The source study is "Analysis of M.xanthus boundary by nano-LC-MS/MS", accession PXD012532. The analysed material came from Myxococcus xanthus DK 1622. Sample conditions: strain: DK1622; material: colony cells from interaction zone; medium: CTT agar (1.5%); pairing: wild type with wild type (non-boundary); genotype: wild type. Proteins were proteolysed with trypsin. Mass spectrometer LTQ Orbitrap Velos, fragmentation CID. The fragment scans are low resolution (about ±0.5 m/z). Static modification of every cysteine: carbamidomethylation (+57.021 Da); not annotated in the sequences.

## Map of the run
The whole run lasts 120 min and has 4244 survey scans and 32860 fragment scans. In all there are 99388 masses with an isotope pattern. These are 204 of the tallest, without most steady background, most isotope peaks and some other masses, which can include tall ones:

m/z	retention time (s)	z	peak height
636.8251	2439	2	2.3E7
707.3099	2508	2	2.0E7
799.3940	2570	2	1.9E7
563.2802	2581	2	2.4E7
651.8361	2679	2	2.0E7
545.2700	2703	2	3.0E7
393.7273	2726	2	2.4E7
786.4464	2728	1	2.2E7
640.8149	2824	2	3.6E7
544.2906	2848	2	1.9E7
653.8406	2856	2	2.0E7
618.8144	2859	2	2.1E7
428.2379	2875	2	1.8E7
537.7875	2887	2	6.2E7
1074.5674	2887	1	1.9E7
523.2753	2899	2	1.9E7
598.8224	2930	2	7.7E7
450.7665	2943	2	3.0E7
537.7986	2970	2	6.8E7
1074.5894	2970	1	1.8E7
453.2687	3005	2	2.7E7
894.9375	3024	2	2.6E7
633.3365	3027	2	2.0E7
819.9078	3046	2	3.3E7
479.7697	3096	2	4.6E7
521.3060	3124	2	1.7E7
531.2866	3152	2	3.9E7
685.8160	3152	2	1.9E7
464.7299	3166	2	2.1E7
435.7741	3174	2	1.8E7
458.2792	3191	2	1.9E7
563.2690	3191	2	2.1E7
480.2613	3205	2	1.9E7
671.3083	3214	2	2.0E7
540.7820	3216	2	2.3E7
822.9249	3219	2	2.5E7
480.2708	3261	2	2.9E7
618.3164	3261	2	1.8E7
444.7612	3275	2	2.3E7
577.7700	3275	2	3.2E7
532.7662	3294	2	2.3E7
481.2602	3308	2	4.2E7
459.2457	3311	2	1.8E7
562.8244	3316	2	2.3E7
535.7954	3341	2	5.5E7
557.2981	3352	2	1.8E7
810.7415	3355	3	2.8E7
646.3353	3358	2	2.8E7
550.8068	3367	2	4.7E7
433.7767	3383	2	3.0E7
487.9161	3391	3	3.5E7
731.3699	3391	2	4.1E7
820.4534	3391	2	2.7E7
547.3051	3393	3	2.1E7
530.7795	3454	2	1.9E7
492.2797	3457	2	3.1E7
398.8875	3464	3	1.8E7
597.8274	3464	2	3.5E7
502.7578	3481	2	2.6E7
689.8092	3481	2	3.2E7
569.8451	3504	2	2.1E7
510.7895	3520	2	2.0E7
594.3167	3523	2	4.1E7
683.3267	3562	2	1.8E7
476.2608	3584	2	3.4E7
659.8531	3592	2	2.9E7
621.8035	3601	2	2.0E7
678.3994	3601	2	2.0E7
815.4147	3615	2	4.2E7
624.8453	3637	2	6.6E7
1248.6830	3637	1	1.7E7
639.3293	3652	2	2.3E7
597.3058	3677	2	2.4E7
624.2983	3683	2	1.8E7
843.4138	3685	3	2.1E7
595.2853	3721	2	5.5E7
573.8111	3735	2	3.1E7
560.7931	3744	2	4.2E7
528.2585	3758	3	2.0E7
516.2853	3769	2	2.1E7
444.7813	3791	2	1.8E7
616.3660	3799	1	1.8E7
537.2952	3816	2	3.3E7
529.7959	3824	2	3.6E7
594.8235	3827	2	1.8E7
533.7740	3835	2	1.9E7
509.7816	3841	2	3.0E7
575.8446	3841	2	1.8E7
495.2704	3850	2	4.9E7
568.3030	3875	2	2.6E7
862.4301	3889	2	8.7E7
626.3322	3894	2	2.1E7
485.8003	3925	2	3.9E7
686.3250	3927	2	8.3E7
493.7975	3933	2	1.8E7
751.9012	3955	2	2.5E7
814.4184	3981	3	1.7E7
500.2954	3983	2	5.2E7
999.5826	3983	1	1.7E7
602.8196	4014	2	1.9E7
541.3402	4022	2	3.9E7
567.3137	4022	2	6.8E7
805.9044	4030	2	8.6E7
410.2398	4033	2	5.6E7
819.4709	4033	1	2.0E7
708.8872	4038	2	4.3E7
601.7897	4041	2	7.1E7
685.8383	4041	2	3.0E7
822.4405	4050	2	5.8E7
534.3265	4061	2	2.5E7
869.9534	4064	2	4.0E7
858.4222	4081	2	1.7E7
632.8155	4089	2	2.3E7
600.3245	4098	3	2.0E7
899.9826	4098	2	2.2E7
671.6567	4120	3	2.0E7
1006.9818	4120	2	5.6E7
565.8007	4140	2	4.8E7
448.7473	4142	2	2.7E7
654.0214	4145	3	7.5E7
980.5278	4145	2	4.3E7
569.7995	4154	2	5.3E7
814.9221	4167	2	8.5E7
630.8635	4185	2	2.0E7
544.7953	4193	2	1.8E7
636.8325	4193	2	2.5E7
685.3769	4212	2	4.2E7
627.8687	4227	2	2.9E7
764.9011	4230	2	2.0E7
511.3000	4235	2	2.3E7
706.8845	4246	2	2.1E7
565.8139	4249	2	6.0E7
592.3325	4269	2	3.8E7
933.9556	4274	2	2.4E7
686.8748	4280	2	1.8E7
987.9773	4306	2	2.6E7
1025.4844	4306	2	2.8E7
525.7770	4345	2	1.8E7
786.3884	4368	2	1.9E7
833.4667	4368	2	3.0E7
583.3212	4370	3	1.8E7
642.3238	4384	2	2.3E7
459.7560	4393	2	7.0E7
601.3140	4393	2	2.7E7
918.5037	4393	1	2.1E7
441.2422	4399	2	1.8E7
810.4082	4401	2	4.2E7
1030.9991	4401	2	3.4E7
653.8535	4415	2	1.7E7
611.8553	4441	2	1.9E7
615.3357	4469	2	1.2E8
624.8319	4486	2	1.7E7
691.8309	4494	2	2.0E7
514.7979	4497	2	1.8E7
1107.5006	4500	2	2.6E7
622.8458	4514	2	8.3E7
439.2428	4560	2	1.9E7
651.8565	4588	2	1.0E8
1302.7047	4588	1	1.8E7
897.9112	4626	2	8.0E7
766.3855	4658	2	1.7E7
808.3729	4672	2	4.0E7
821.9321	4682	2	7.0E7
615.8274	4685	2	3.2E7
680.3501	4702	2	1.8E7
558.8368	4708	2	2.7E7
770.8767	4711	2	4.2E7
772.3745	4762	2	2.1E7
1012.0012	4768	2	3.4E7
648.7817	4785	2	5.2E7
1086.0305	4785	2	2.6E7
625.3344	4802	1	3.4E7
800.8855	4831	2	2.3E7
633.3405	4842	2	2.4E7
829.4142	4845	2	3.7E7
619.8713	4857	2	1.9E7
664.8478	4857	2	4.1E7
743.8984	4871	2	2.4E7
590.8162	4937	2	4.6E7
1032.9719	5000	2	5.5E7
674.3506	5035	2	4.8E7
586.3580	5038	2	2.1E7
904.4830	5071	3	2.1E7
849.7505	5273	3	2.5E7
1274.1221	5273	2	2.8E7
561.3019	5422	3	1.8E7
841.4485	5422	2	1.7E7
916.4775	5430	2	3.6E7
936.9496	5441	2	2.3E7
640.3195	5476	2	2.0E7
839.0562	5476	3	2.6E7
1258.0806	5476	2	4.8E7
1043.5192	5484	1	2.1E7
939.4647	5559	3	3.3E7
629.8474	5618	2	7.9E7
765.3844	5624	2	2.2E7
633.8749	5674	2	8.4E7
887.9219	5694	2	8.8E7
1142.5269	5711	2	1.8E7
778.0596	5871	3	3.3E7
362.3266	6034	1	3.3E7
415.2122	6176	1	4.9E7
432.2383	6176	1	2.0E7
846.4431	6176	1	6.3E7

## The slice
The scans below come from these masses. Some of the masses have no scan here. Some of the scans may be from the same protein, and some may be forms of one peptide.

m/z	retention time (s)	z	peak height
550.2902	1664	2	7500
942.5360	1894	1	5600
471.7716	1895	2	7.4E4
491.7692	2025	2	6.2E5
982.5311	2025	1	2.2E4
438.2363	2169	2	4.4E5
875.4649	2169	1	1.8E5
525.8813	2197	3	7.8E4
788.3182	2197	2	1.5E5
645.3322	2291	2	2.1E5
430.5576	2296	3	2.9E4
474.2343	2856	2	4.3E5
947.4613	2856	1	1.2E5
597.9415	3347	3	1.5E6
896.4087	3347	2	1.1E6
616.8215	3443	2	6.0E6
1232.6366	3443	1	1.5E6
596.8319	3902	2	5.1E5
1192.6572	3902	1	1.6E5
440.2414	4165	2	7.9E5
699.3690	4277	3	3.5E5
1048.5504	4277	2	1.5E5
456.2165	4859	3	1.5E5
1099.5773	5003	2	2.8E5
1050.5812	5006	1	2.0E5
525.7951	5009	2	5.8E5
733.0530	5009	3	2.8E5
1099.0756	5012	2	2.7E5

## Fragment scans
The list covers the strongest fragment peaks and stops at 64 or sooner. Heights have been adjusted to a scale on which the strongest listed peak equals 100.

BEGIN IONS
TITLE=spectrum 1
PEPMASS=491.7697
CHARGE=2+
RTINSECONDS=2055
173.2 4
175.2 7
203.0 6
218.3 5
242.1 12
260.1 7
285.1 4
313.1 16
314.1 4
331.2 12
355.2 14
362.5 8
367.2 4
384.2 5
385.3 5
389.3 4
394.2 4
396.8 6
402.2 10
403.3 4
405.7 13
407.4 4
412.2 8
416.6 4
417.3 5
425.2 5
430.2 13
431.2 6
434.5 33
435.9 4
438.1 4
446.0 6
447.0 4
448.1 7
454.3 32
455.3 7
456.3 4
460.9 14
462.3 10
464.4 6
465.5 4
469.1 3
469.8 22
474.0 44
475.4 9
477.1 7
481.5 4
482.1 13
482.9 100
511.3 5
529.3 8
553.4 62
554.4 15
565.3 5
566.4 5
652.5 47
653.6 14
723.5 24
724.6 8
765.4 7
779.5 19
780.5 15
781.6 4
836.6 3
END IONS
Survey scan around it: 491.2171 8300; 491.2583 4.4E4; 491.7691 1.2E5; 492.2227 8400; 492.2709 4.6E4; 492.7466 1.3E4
Putative peptide: DGSAVVVHAK
Match confidence: almost certain
From: Superoxide dismutase [Cu-Zn] (sodC, Q1D024)
Fragment annotation: {"482.9": "precursor-H2O^2+", "553.4": "y(5)", "652.5": "y(6)", "434.5": "y(9)^2+", "454.3": "y(4)", "723.5": "y(7)", "313.1": "b(4)-H2O", "554.4": "y(5) isotope", "355.2": "y(3)", "653.6": "y(6) isotope", "430.2": "b(5)", "405.7": "y(8)^2+", "242.1": "b(3)-H2O", "331.2": "b(4)", "402.2": "a(5)", "529.3": "b(6)", "724.6": "y(7) isotope", "412.2": "b(5)-H2O", "260.1": "b(3)", "455.3": "y(4) isotope", "765.4": "b(8)", "218.3": "y(2)", "511.3": "b(6)-H2O", "173.2": "b(2)", "836.6": "b(9)"}

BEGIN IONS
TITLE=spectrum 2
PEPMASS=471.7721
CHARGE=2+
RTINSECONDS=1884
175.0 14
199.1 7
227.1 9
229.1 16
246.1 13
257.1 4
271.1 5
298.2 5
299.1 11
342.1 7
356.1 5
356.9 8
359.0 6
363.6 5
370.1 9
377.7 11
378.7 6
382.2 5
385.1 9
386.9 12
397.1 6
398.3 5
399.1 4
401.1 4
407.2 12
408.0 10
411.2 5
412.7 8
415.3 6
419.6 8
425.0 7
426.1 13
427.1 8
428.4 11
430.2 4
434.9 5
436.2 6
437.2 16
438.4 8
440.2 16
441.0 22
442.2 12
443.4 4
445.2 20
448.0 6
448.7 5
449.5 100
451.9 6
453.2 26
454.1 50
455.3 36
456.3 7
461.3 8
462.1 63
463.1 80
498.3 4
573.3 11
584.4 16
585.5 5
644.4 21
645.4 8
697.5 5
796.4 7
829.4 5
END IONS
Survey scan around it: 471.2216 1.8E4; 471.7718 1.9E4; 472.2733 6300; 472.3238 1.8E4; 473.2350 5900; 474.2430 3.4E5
Putative peptide: LGQAQAQVK
Match confidence: almost certain
From: Organic solvent ABC transporter (MXAN_3745, Q1D5Z6)
Fragment annotation: {"463.1": "precursor-H2O^2+", "644.4": "y(6)", "445.2": "y(4)", "229.1": "y(2)-NH3", "246.1": "y(2)", "386.9": "y(7)^2+", "299.1": "b(3)", "573.3": "y(5)", "370.1": "b(4)", "645.4": "y(6) isotope", "342.1": "a(4)", "796.4": "b(8)", "415.3": "y(8)^2+", "829.4": "y(8)", "356.1": "y(3)-H2O", "271.1": "a(3)", "498.3": "b(5)"}

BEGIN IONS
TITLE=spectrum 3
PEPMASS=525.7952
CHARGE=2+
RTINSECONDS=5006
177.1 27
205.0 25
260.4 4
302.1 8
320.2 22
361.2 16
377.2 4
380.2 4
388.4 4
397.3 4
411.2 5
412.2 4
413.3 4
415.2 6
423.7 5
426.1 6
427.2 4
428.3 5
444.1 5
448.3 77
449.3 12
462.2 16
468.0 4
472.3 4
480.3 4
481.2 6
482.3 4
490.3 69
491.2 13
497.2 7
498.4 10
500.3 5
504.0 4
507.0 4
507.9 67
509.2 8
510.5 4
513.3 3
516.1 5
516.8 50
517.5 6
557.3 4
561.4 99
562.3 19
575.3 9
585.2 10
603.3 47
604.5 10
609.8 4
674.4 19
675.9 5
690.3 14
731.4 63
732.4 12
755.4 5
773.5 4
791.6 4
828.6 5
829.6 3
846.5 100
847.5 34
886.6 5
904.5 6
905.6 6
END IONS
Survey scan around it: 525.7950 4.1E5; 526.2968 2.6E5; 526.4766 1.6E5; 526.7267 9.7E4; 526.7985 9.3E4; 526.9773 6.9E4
Putative peptide: GFDGLLSTLK
Match confidence: almost certain
From: Organic solvent ABC transporter (MXAN_3745, Q1D5Z6)
Fragment annotation: {"846.5": "y(8)", "561.4": "y(5)", "448.3": "y(4)", "490.3": "b(5)", "731.4": "y(7)", "516.8": "precursor-H2O^2+", "603.3": "b(6)", "847.5": "y(8) isotope", "177.1": "a(2)", "205.0": "b(2)", "320.2": "b(3)", "674.4": "y(6)", "562.3": "y(5) isotope", "462.2": "a(5)", "361.2": "y(3)", "690.3": "b(7)", "491.2": "b(5) isotope", "732.4": "y(7) isotope", "449.3": "y(4) isotope", "585.2": "b(6)-H2O", "575.3": "a(6)", "302.1": "b(3)-H2O", "904.5": "b(9)", "828.6": "y(8)-H2O", "423.7": "y(8)^2+", "472.3": "b(5)-H2O", "377.2": "b(4)", "773.5": "b(8)-H2O", "829.6": "y(8)-H2O isotope"}

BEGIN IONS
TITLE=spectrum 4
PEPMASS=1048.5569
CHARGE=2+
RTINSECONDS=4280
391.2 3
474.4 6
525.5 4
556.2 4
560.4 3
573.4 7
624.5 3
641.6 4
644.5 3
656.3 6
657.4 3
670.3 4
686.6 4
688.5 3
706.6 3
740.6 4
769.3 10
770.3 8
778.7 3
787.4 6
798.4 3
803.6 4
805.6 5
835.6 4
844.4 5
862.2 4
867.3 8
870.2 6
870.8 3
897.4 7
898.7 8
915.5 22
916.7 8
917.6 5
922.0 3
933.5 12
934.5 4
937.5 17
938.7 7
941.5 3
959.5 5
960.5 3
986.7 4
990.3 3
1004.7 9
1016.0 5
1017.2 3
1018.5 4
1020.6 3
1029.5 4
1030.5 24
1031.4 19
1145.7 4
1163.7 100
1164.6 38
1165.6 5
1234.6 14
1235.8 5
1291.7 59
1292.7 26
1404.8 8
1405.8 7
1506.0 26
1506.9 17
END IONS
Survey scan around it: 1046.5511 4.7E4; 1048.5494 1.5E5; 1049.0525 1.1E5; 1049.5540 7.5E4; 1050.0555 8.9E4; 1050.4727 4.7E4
Putative peptide: YVQTVTLGAPEPAICALHR
Match confidence: almost certain
From: Tetratricopeptide repeat protein (MXAN_4870, Q1D2U5)
Fragment annotation: {"1163.7": "y(10)", "1291.7": "y(12)", "1164.6": "y(10) isotope", "1506.0": "y(14)", "1292.7": "y(12) isotope", "1030.5": "b(10)", "915.5": "b(9)-H2O", "1031.4": "b(10) isotope", "1506.9": "y(14) isotope", "937.5": "y(8)", "1234.6": "y(11)", "933.5": "b(9)", "769.3": "y(6)", "916.7": "b(9)-H2O isotope", "1404.8": "y(13)", "1405.8": "y(13) isotope", "474.4": "b(4)-H2O", "656.3": "y(5)", "787.4": "b(7)-H2O", "1235.8": "y(11) isotope", "844.4": "b(8)-H2O", "805.6": "b(7)", "934.5": "b(9) isotope", "1145.7": "y(10)-H2O", "657.4": "y(5) isotope", "391.2": "b(3)"}

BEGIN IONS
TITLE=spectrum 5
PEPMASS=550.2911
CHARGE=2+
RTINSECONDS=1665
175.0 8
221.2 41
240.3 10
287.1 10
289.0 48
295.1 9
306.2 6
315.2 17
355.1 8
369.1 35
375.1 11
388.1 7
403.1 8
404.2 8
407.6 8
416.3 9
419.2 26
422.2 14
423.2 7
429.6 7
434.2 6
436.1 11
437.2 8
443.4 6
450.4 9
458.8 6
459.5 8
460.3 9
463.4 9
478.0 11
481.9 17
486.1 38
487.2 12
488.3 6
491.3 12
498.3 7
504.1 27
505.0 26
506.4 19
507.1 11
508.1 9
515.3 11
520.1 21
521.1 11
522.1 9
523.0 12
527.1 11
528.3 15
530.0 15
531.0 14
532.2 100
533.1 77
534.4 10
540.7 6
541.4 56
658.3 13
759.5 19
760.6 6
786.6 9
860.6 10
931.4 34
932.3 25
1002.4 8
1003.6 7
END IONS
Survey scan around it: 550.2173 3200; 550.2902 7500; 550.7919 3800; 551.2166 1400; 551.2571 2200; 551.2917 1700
Putative peptide: PAATTNGATPAK
Match confidence: highly likely
From: Tetratricopeptide repeat protein (MXAN_4870, Q1D2U5)
Fragment annotation: {"541.4": "precursor-H2O^2+", "931.4": "y(10)", "932.3": "y(10) isotope", "759.5": "y(8)", "315.2": "y(3)", "658.3": "y(7)", "240.3": "b(3)", "860.6": "y(9)", "416.3": "y(4)", "1002.4": "y(11)", "760.6": "y(8) isotope"}

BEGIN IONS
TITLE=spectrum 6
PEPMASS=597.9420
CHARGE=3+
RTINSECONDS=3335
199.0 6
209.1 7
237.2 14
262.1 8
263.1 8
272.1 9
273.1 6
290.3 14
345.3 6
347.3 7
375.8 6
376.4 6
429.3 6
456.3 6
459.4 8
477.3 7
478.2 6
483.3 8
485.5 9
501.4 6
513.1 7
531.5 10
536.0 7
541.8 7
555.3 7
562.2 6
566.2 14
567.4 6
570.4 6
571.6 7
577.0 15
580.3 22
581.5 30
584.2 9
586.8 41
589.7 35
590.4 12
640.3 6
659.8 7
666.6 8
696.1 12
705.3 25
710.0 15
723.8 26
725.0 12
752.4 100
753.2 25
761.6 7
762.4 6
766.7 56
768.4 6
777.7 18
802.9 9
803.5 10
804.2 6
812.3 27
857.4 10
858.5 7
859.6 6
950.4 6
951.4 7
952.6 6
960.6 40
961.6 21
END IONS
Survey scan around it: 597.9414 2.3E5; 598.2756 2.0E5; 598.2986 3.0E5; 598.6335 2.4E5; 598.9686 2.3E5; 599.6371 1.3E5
Putative peptide: CEGPAFTTAGGHFNPTK
Match confidence: highly likely
From: Superoxide dismutase [Cu-Zn] (sodC, Q1D024)
Fragment annotation: {"752.4": "y(15)^2+", "723.8": "y(14)^2+", "290.3": "b(2)", "566.2": "y(11)^2+", "857.4": "y(8)", "272.1": "b(2)-H2O", "262.1": "a(2)", "347.3": "b(3)", "858.5": "y(8) isotope", "345.3": "y(3)", "429.3": "y(8)^2+"}

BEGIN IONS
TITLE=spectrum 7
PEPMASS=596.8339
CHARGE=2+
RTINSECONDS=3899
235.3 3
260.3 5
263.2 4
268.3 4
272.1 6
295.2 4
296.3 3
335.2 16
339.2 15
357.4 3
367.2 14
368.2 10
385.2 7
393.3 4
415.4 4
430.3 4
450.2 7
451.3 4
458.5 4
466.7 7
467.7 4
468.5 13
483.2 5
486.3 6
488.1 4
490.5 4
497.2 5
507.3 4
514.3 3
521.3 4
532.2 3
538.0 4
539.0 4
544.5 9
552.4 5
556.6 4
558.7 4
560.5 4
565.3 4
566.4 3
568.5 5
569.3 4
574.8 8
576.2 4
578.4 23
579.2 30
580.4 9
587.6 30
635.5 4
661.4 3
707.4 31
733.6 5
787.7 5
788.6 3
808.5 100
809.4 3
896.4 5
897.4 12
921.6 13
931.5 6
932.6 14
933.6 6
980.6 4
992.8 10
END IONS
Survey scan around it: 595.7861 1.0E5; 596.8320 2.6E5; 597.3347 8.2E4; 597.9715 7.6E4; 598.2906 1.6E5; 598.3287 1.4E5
Putative peptide: EAAITYNGLIK
Match confidence: almost certain
From: Tetratricopeptide repeat protein (MXAN_4870, Q1D2U5)
Fragment annotation: {"808.5": "y(7)", "707.4": "y(6)", "587.6": "precursor-H2O^2+", "367.2": "b(4)-H2O", "468.5": "b(5)-H2O", "921.6": "y(8)", "992.8": "y(9)", "544.5": "y(5)", "385.2": "b(4)", "272.1": "b(3)", "486.3": "b(5)", "260.3": "y(2)", "430.3": "y(4)", "809.4": "y(7) isotope"}

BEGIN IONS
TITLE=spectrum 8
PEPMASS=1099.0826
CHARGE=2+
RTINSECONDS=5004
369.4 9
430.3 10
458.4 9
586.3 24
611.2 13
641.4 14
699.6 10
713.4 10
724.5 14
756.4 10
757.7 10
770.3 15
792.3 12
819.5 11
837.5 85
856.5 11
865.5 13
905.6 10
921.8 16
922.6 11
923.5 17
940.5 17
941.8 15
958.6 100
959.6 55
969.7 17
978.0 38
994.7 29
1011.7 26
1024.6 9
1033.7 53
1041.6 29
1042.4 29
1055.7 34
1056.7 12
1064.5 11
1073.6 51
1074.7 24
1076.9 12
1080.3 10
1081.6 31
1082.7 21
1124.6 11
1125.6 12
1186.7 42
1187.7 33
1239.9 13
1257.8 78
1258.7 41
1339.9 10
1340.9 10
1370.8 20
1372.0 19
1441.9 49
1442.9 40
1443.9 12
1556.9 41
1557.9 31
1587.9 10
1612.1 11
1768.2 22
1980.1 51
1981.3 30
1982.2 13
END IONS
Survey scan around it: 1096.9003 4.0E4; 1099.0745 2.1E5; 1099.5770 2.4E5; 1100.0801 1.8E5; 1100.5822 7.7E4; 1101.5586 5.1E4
Putative peptide: DQIGNIDALALDTSAIRPDAK
Match confidence: almost certain
From: Immunity MXAN-0049 protein domain-containing protein (MXAN_0049, Q1DG91)
Fragment annotation: {"958.6": "y(9)", "1257.8": "y(12)", "959.6": "y(9) isotope", "1980.1": "b(19)", "1073.6": "y(10)", "1441.9": "y(14)", "1186.7": "y(11)", "1556.9": "y(15)", "1258.7": "y(12) isotope", "1442.9": "y(14) isotope", "978.0": "y(19)^2+", "1187.7": "y(11) isotope", "1557.9": "y(15) isotope", "1981.3": "b(19) isotope", "1041.6": "y(20)^2+", "1011.7": "b(10)", "1074.7": "y(10) isotope", "586.3": "y(5)", "1370.8": "y(13)", "1372.0": "y(13) isotope", "940.5": "b(9)", "923.5": "b(9)-NH3", "641.4": "b(6)", "922.6": "b(9)-H2O", "1124.6": "b(11)", "430.3": "y(4)", "756.4": "b(7)", "699.6": "y(6)"}

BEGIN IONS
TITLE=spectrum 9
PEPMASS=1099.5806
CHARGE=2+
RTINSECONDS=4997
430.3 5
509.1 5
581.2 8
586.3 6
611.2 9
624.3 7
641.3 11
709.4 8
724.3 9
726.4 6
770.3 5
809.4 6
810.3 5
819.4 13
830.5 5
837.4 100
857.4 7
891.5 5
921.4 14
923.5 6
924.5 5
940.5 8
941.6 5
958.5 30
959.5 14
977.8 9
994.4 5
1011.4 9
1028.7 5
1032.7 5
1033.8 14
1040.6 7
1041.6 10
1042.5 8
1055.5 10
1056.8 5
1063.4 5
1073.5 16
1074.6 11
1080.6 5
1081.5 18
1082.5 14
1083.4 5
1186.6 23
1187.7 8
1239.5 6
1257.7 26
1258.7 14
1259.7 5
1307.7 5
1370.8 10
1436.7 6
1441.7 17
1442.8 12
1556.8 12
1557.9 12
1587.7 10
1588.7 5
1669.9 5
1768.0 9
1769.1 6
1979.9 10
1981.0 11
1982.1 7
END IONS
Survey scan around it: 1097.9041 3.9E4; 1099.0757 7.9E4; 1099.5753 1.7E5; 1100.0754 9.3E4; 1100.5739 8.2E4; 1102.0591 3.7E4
Putative peptide: DQIGNIDALALDTSAIRPDAK at M+1
Match confidence: almost certain
From: Immunity MXAN-0049 protein domain-containing protein (MXAN_0049, Q1DG91)
Fragment annotation: {"958.5": "y(9)", "1257.7": "y(12)", "1186.6": "y(11)", "1441.7": "y(14)", "1073.5": "y(10)", "1258.7": "y(12) isotope", "921.4": "y(18)^2+", "959.5": "y(9) isotope", "1442.8": "y(14) isotope", "1556.8": "y(15)", "1557.9": "y(15) isotope", "641.3": "b(6)", "1074.6": "y(10) isotope", "1981.0": "b(19) isotope", "1041.6": "y(20)^2+", "1370.8": "y(13)", "1055.5": "y(10)-H2O", "1979.9": "b(19)", "1768.0": "b(17)", "1011.4": "b(10)", "977.8": "y(19)^2+", "1187.7": "y(11) isotope", "940.5": "b(9)", "624.3": "b(6)-NH3", "857.4": "y(8)", "923.5": "b(9)-NH3", "1239.5": "b(12)", "809.4": "b(8)-H2O", "1769.1": "b(17) isotope", "586.3": "y(5)", "1669.9": "y(16)", "994.4": "b(10)-NH3", "430.3": "y(4)", "770.3": "y(7)"}

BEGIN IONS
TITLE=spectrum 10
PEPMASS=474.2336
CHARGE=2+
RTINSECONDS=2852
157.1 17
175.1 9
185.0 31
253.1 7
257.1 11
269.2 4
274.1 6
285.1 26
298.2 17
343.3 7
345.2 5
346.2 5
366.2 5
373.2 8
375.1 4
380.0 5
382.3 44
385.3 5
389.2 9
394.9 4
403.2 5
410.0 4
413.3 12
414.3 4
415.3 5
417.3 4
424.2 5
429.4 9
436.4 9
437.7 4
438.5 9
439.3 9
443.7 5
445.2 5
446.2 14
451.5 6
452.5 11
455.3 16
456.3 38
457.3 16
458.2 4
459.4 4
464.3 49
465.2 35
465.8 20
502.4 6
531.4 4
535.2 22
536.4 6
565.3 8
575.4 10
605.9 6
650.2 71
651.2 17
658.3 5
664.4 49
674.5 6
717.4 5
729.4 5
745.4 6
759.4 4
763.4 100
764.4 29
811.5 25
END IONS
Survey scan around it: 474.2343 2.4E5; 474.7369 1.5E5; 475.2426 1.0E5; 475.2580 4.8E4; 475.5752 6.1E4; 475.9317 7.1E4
Putative peptide: ALLDACER
Match confidence: almost certain
From: Tetratricopeptide repeat protein (MXAN_4870, Q1D2U5)
Fragment annotation: {"763.4": "y(6)", "650.2": "y(5)", "464.3": "y(3)", "382.3": "y(6)^2+", "185.0": "b(2)", "764.4": "y(6) isotope", "535.2": "y(4)", "651.2": "y(5) isotope", "298.2": "b(3)", "157.1": "a(2) or y(1)-H2O", "446.2": "y(3)-H2O", "413.3": "b(4)", "175.1": "y(1)", "385.3": "a(4)", "414.3": "b(4) isotope"}

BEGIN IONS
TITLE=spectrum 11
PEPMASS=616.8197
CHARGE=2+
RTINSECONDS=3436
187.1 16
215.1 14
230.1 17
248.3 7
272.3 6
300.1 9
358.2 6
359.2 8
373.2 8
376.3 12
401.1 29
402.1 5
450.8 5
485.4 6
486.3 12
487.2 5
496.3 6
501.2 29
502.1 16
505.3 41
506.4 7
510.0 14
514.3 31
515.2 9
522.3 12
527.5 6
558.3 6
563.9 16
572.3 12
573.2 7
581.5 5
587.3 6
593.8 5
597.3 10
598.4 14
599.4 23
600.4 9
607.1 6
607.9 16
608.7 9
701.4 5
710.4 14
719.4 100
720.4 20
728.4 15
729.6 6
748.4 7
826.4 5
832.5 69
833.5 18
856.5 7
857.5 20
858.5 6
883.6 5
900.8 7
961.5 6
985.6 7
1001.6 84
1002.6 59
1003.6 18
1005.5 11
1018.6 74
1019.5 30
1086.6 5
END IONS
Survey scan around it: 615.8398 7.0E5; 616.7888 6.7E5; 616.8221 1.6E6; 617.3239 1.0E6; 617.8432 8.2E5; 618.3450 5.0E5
Putative peptide: DVGEITLEQTK
Match confidence: almost certain
From: Superoxide dismutase [Cu-Zn] (sodC, Q1D024)
Fragment annotation: {"719.4": "y(6)", "1018.6": "y(9)", "832.5": "y(7)", "505.3": "y(4)", "514.3": "b(5)", "1019.5": "y(9) isotope", "401.1": "b(4)", "857.5": "b(8)", "720.4": "y(6) isotope", "833.5": "y(7) isotope", "230.1": "y(2)-H2O", "187.1": "a(2)", "607.9": "precursor-H2O^2+", "728.4": "b(7)", "215.1": "b(2)", "710.4": "b(7)-H2O", "510.0": "y(9)^2+", "486.3": "a(5)", "376.3": "y(3)", "597.3": "b(6)-H2O", "515.2": "b(5) isotope", "359.2": "y(3)-NH3", "373.2": "a(4)", "985.6": "b(9)", "248.3": "y(2)", "506.4": "y(4) isotope", "272.3": "b(3)", "587.3": "a(6)", "358.2": "y(3)-H2O", "961.5": "y(8)", "496.3": "b(5)-H2O", "858.5": "b(8) isotope", "729.6": "b(7) isotope", "402.1": "b(4) isotope", "701.4": "y(6)-H2O", "1086.6": "b(10)"}

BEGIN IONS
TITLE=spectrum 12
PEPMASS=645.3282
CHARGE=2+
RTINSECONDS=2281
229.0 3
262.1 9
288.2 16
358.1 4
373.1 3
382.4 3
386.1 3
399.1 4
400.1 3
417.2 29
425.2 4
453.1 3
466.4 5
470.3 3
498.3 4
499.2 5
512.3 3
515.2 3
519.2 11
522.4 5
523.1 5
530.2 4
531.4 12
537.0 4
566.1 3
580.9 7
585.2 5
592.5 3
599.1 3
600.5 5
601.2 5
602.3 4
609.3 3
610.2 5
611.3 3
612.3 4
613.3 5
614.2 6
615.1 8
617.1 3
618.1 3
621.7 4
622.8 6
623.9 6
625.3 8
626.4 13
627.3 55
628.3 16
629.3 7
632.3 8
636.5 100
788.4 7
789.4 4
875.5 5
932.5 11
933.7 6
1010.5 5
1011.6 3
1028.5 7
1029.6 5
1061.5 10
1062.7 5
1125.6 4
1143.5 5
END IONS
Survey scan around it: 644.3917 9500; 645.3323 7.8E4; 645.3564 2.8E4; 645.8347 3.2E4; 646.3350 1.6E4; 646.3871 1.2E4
Putative peptide: EVEGSGVIKEDK
Match confidence: almost certain
From: Tetratricopeptide repeat protein (MXAN_4870, Q1D2U5)
Fragment annotation: {"636.5": "precursor-H2O^2+", "531.4": "y(10)^2+", "932.5": "y(9)", "519.2": "y(4)", "1061.5": "y(10)", "262.1": "y(2)", "632.3": "y(5)", "788.4": "y(7)", "1028.5": "b(10)", "1062.7": "y(10) isotope", "1010.5": "b(10)-H2O", "875.5": "y(8)", "1029.6": "b(10) isotope", "358.1": "b(3)", "789.4": "y(7) isotope", "1125.6": "b(11)-H2O", "373.1": "y(3)-H2O"}

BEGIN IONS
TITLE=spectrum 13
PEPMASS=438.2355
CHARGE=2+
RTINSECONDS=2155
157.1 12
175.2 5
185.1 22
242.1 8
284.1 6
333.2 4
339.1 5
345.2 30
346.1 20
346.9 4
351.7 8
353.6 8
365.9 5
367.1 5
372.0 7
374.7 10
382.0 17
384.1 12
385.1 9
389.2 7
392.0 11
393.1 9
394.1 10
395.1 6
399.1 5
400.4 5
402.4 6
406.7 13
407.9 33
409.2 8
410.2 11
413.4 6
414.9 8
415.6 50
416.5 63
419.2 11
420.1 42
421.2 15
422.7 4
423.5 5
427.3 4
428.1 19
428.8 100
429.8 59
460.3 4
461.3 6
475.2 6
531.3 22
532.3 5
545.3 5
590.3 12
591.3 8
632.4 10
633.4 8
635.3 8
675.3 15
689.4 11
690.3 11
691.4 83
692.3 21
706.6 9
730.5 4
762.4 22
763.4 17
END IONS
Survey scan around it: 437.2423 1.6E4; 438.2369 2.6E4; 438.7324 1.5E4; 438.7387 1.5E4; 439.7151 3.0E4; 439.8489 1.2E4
Putative peptide: IACGVVEK
Match confidence: highly likely
From: Superoxide dismutase [Cu-Zn] (sodC, Q1D024)
Fragment annotation: {"428.8": "precursor-H2O^2+", "691.4": "y(6)", "345.2": "b(3)", "185.1": "b(2)", "531.3": "y(5)", "762.4": "y(7)", "692.3": "y(6) isotope", "384.1": "b(4)-H2O", "157.1": "a(2)", "532.3": "y(5) isotope"}

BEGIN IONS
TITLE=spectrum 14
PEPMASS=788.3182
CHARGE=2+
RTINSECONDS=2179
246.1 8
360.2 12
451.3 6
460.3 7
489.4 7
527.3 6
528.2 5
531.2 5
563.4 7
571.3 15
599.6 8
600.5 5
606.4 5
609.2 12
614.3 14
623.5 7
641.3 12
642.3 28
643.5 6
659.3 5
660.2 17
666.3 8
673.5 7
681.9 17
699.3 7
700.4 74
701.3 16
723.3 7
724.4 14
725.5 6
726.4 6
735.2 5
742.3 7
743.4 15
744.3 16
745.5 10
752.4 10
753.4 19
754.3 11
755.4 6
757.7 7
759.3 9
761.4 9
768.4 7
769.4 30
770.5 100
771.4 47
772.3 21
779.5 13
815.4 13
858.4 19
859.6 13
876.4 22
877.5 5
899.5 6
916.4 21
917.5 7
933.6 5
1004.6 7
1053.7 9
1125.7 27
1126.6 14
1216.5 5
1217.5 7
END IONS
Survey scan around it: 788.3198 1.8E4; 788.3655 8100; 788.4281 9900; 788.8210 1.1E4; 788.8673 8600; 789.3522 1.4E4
Putative peptide: EDDYHTDPAGDAGGR
Match confidence: almost certain
From: Superoxide dismutase [Cu-Zn] (sodC, Q1D024)
Fragment annotation: {"700.4": "y(8)", "642.3": "b(5)-H2O", "876.4": "b(7)", "916.4": "y(10)", "858.4": "b(7)-H2O", "660.2": "b(5)", "701.3": "y(8) isotope", "744.3": "b(6)-NH3", "743.4": "b(6)-H2O", "859.6": "b(7)-H2O isotope", "779.5": "precursor-H2O^2+", "815.4": "y(9)", "360.2": "y(4) or b(3)", "761.4": "b(6)", "1053.7": "y(11)", "666.3": "y(13)^2+", "917.5": "y(10) isotope", "643.5": "b(5)-H2O isotope", "899.5": "y(10)-NH3", "527.3": "y(11)^2+", "877.5": "b(7) isotope", "1216.5": "b(11)"}

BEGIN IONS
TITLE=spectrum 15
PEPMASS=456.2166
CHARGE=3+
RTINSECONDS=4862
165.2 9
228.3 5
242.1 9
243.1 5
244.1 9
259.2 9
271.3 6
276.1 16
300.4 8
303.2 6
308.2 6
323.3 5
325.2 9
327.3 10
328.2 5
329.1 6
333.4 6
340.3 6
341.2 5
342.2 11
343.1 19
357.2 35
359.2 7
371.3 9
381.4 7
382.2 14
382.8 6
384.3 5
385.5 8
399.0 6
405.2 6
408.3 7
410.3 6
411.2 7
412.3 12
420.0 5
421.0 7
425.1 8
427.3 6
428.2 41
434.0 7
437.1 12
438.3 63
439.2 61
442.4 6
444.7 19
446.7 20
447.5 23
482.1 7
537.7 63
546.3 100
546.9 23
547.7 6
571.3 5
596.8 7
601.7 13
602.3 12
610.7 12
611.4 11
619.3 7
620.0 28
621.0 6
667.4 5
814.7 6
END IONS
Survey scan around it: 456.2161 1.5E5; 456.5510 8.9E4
Putative peptide: ELWSSDGTSAGTR
Match confidence: about even
From: Lipoprotein (MXAN_0185, Q1DFV5), if the peptide is right
Fragment annotation: {"546.3": "b(11)^2+", "276.1": "y(2)", "325.2": "y(7)^2+", "411.2": "b(3)-H2O", "619.3": "y(12)^2+", "596.8": "b(12)^2+", "382.8": "y(8)^2+"}

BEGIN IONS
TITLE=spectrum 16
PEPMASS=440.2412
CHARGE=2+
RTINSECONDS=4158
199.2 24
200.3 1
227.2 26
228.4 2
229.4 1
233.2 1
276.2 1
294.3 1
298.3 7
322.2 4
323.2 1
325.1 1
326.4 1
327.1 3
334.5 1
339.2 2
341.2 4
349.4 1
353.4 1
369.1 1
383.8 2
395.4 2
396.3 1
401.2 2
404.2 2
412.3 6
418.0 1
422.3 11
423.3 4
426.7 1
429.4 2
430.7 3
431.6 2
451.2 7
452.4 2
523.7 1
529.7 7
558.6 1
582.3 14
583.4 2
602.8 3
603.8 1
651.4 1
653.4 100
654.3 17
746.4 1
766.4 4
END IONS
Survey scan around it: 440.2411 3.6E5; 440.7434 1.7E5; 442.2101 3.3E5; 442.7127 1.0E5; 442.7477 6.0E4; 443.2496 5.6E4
Putative peptide: LLAMEFR
Match confidence: almost certain
From: NADH-quinone oxidoreductase subunit D (nuoD, Q1D8S7)
Fragment annotation: {"653.4": "y(5)", "227.2": "b(2)", "199.2": "a(2)", "654.3": "y(5) isotope", "582.3": "y(4)", "298.3": "b(3)", "451.2": "y(3)", "412.3": "b(4)-NH3", "766.4": "y(6)", "322.2": "y(2)", "327.1": "y(5)^2+", "383.8": "y(6)^2+", "429.4": "b(4)", "452.4": "y(3) isotope", "583.4": "y(4) isotope"}

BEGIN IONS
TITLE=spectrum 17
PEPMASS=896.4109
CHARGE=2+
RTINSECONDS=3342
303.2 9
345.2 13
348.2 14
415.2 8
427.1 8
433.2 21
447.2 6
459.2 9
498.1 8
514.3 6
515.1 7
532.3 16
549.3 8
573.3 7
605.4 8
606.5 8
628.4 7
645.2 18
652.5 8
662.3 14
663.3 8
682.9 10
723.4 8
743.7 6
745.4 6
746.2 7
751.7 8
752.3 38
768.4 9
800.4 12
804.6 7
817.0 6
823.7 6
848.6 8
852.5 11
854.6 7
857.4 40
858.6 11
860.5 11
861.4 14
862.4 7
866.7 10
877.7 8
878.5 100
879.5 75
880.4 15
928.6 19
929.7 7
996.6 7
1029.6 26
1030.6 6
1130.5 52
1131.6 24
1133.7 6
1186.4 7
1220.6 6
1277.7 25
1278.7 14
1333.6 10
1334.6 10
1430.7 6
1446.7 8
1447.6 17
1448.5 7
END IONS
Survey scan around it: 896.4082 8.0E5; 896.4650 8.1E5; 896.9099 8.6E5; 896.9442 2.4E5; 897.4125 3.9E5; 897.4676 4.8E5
Same neutral mass as scan 6, in a different charge state and at about the same time. Recurring here: scan 6's y(3), y(8), y(14)^2+ and y(15)^2+.
Putative peptide: CEGPAFTTAGGHFNPTK
Match confidence: almost certain
From: Superoxide dismutase [Cu-Zn] (sodC, Q1D024)
Fragment annotation: {"1130.5": "y(11)", "857.4": "y(8)", "752.3": "y(15)^2+", "1029.6": "y(10)", "1277.7": "y(12)", "1131.6": "y(11) isotope", "928.6": "y(9)", "645.2": "b(6)-NH3", "1447.6": "b(14)", "1278.7": "y(12) isotope", "662.3": "b(6)", "345.2": "y(3)", "800.4": "y(7)", "1333.6": "b(13)", "1334.6": "b(13) isotope", "459.2": "y(4)", "498.1": "b(5)-NH3", "723.4": "y(14)^2+", "663.3": "b(6) isotope", "1448.5": "b(14) isotope", "929.7": "y(9) isotope", "515.1": "b(5)", "1186.4": "b(12)", "1030.6": "y(10) isotope", "745.4": "b(7)-H2O", "1430.7": "b(14)-NH3"}

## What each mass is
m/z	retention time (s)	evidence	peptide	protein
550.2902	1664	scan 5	PAATTNGATPAK	Tetratricopeptide repeat protein (Q1D2U5)
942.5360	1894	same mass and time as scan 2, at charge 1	LGQAQAQVK	Organic solvent ABC transporter (Q1D5Z6)
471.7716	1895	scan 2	LGQAQAQVK	Organic solvent ABC transporter (Q1D5Z6)
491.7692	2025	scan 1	DGSAVVVHAK	sodC
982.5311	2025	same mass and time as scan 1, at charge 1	DGSAVVVHAK	sodC
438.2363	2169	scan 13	IACGVVEK	sodC
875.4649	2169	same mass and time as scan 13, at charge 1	IACGVVEK	sodC
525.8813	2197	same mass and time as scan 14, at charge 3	EDDYHTDPAGDAGGR	sodC
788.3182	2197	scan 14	EDDYHTDPAGDAGGR	sodC
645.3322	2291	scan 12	EVEGSGVIKEDK	Tetratricopeptide repeat protein (Q1D2U5)
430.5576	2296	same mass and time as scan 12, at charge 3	EVEGSGVIKEDK	Tetratricopeptide repeat protein (Q1D2U5)
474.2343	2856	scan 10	ALLDACER	Tetratricopeptide repeat protein (Q1D2U5)
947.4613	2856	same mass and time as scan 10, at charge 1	ALLDACER	Tetratricopeptide repeat protein (Q1D2U5)
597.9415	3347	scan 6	CEGPAFTTAGGHFNPTK	sodC
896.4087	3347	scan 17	CEGPAFTTAGGHFNPTK	sodC
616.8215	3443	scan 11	DVGEITLEQTK	sodC
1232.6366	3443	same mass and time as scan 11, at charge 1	DVGEITLEQTK	sodC
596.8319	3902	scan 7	EAAITYNGLIK	Tetratricopeptide repeat protein (Q1D2U5)
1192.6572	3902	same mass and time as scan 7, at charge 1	EAAITYNGLIK	Tetratricopeptide repeat protein (Q1D2U5)
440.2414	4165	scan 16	LLAMEFR	nuoD
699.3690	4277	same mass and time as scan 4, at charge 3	YVQTVTLGAPEPAICALHR	Tetratricopeptide repeat protein (Q1D2U5)
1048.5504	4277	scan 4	YVQTVTLGAPEPAICALHR	Tetratricopeptide repeat protein (Q1D2U5)
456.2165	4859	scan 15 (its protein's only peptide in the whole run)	ELWSSDGTSAGTR (only a guess)	Lipoprotein (Q1DFV5), if the peptide is right (rests on one peptide)
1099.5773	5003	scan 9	DQIGNIDALALDTSAIRPDAK at M+1	Immunity MXAN-0049 protein domain-containing protein (Q1DG91)
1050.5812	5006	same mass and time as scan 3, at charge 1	GFDGLLSTLK	Organic solvent ABC transporter (Q1D5Z6)
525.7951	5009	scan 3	GFDGLLSTLK	Organic solvent ABC transporter (Q1D5Z6)
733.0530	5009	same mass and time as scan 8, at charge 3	DQIGNIDALALDTSAIRPDAK	Immunity MXAN-0049 protein domain-containing protein (Q1DG91)
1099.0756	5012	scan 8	DQIGNIDALALDTSAIRPDAK	Immunity MXAN-0049 protein domain-containing protein (Q1DG91)

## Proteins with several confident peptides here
- Scans 1, 6, 11, 13, 14 and 17: 5 peptides of Superoxide dismutase [Cu-Zn] (sodC, Q1D024). These scans cover residues 60-70, 97-113 and 159-191 of its 192 residues.
- Scans 2 and 3: 2 peptides of Organic solvent ABC transporter (MXAN_3745, Q1D5Z6). These scans cover residues 93-101 and 168-177 of its 201 residues.
- Scans 4, 5, 7, 10 and 12: 5 peptides of Tetratricopeptide repeat protein (MXAN_4870, Q1D2U5). These scans cover residues 385-395, 436-447, 602-609, 1027-1045 and 1195-1206 of its 1218 residues.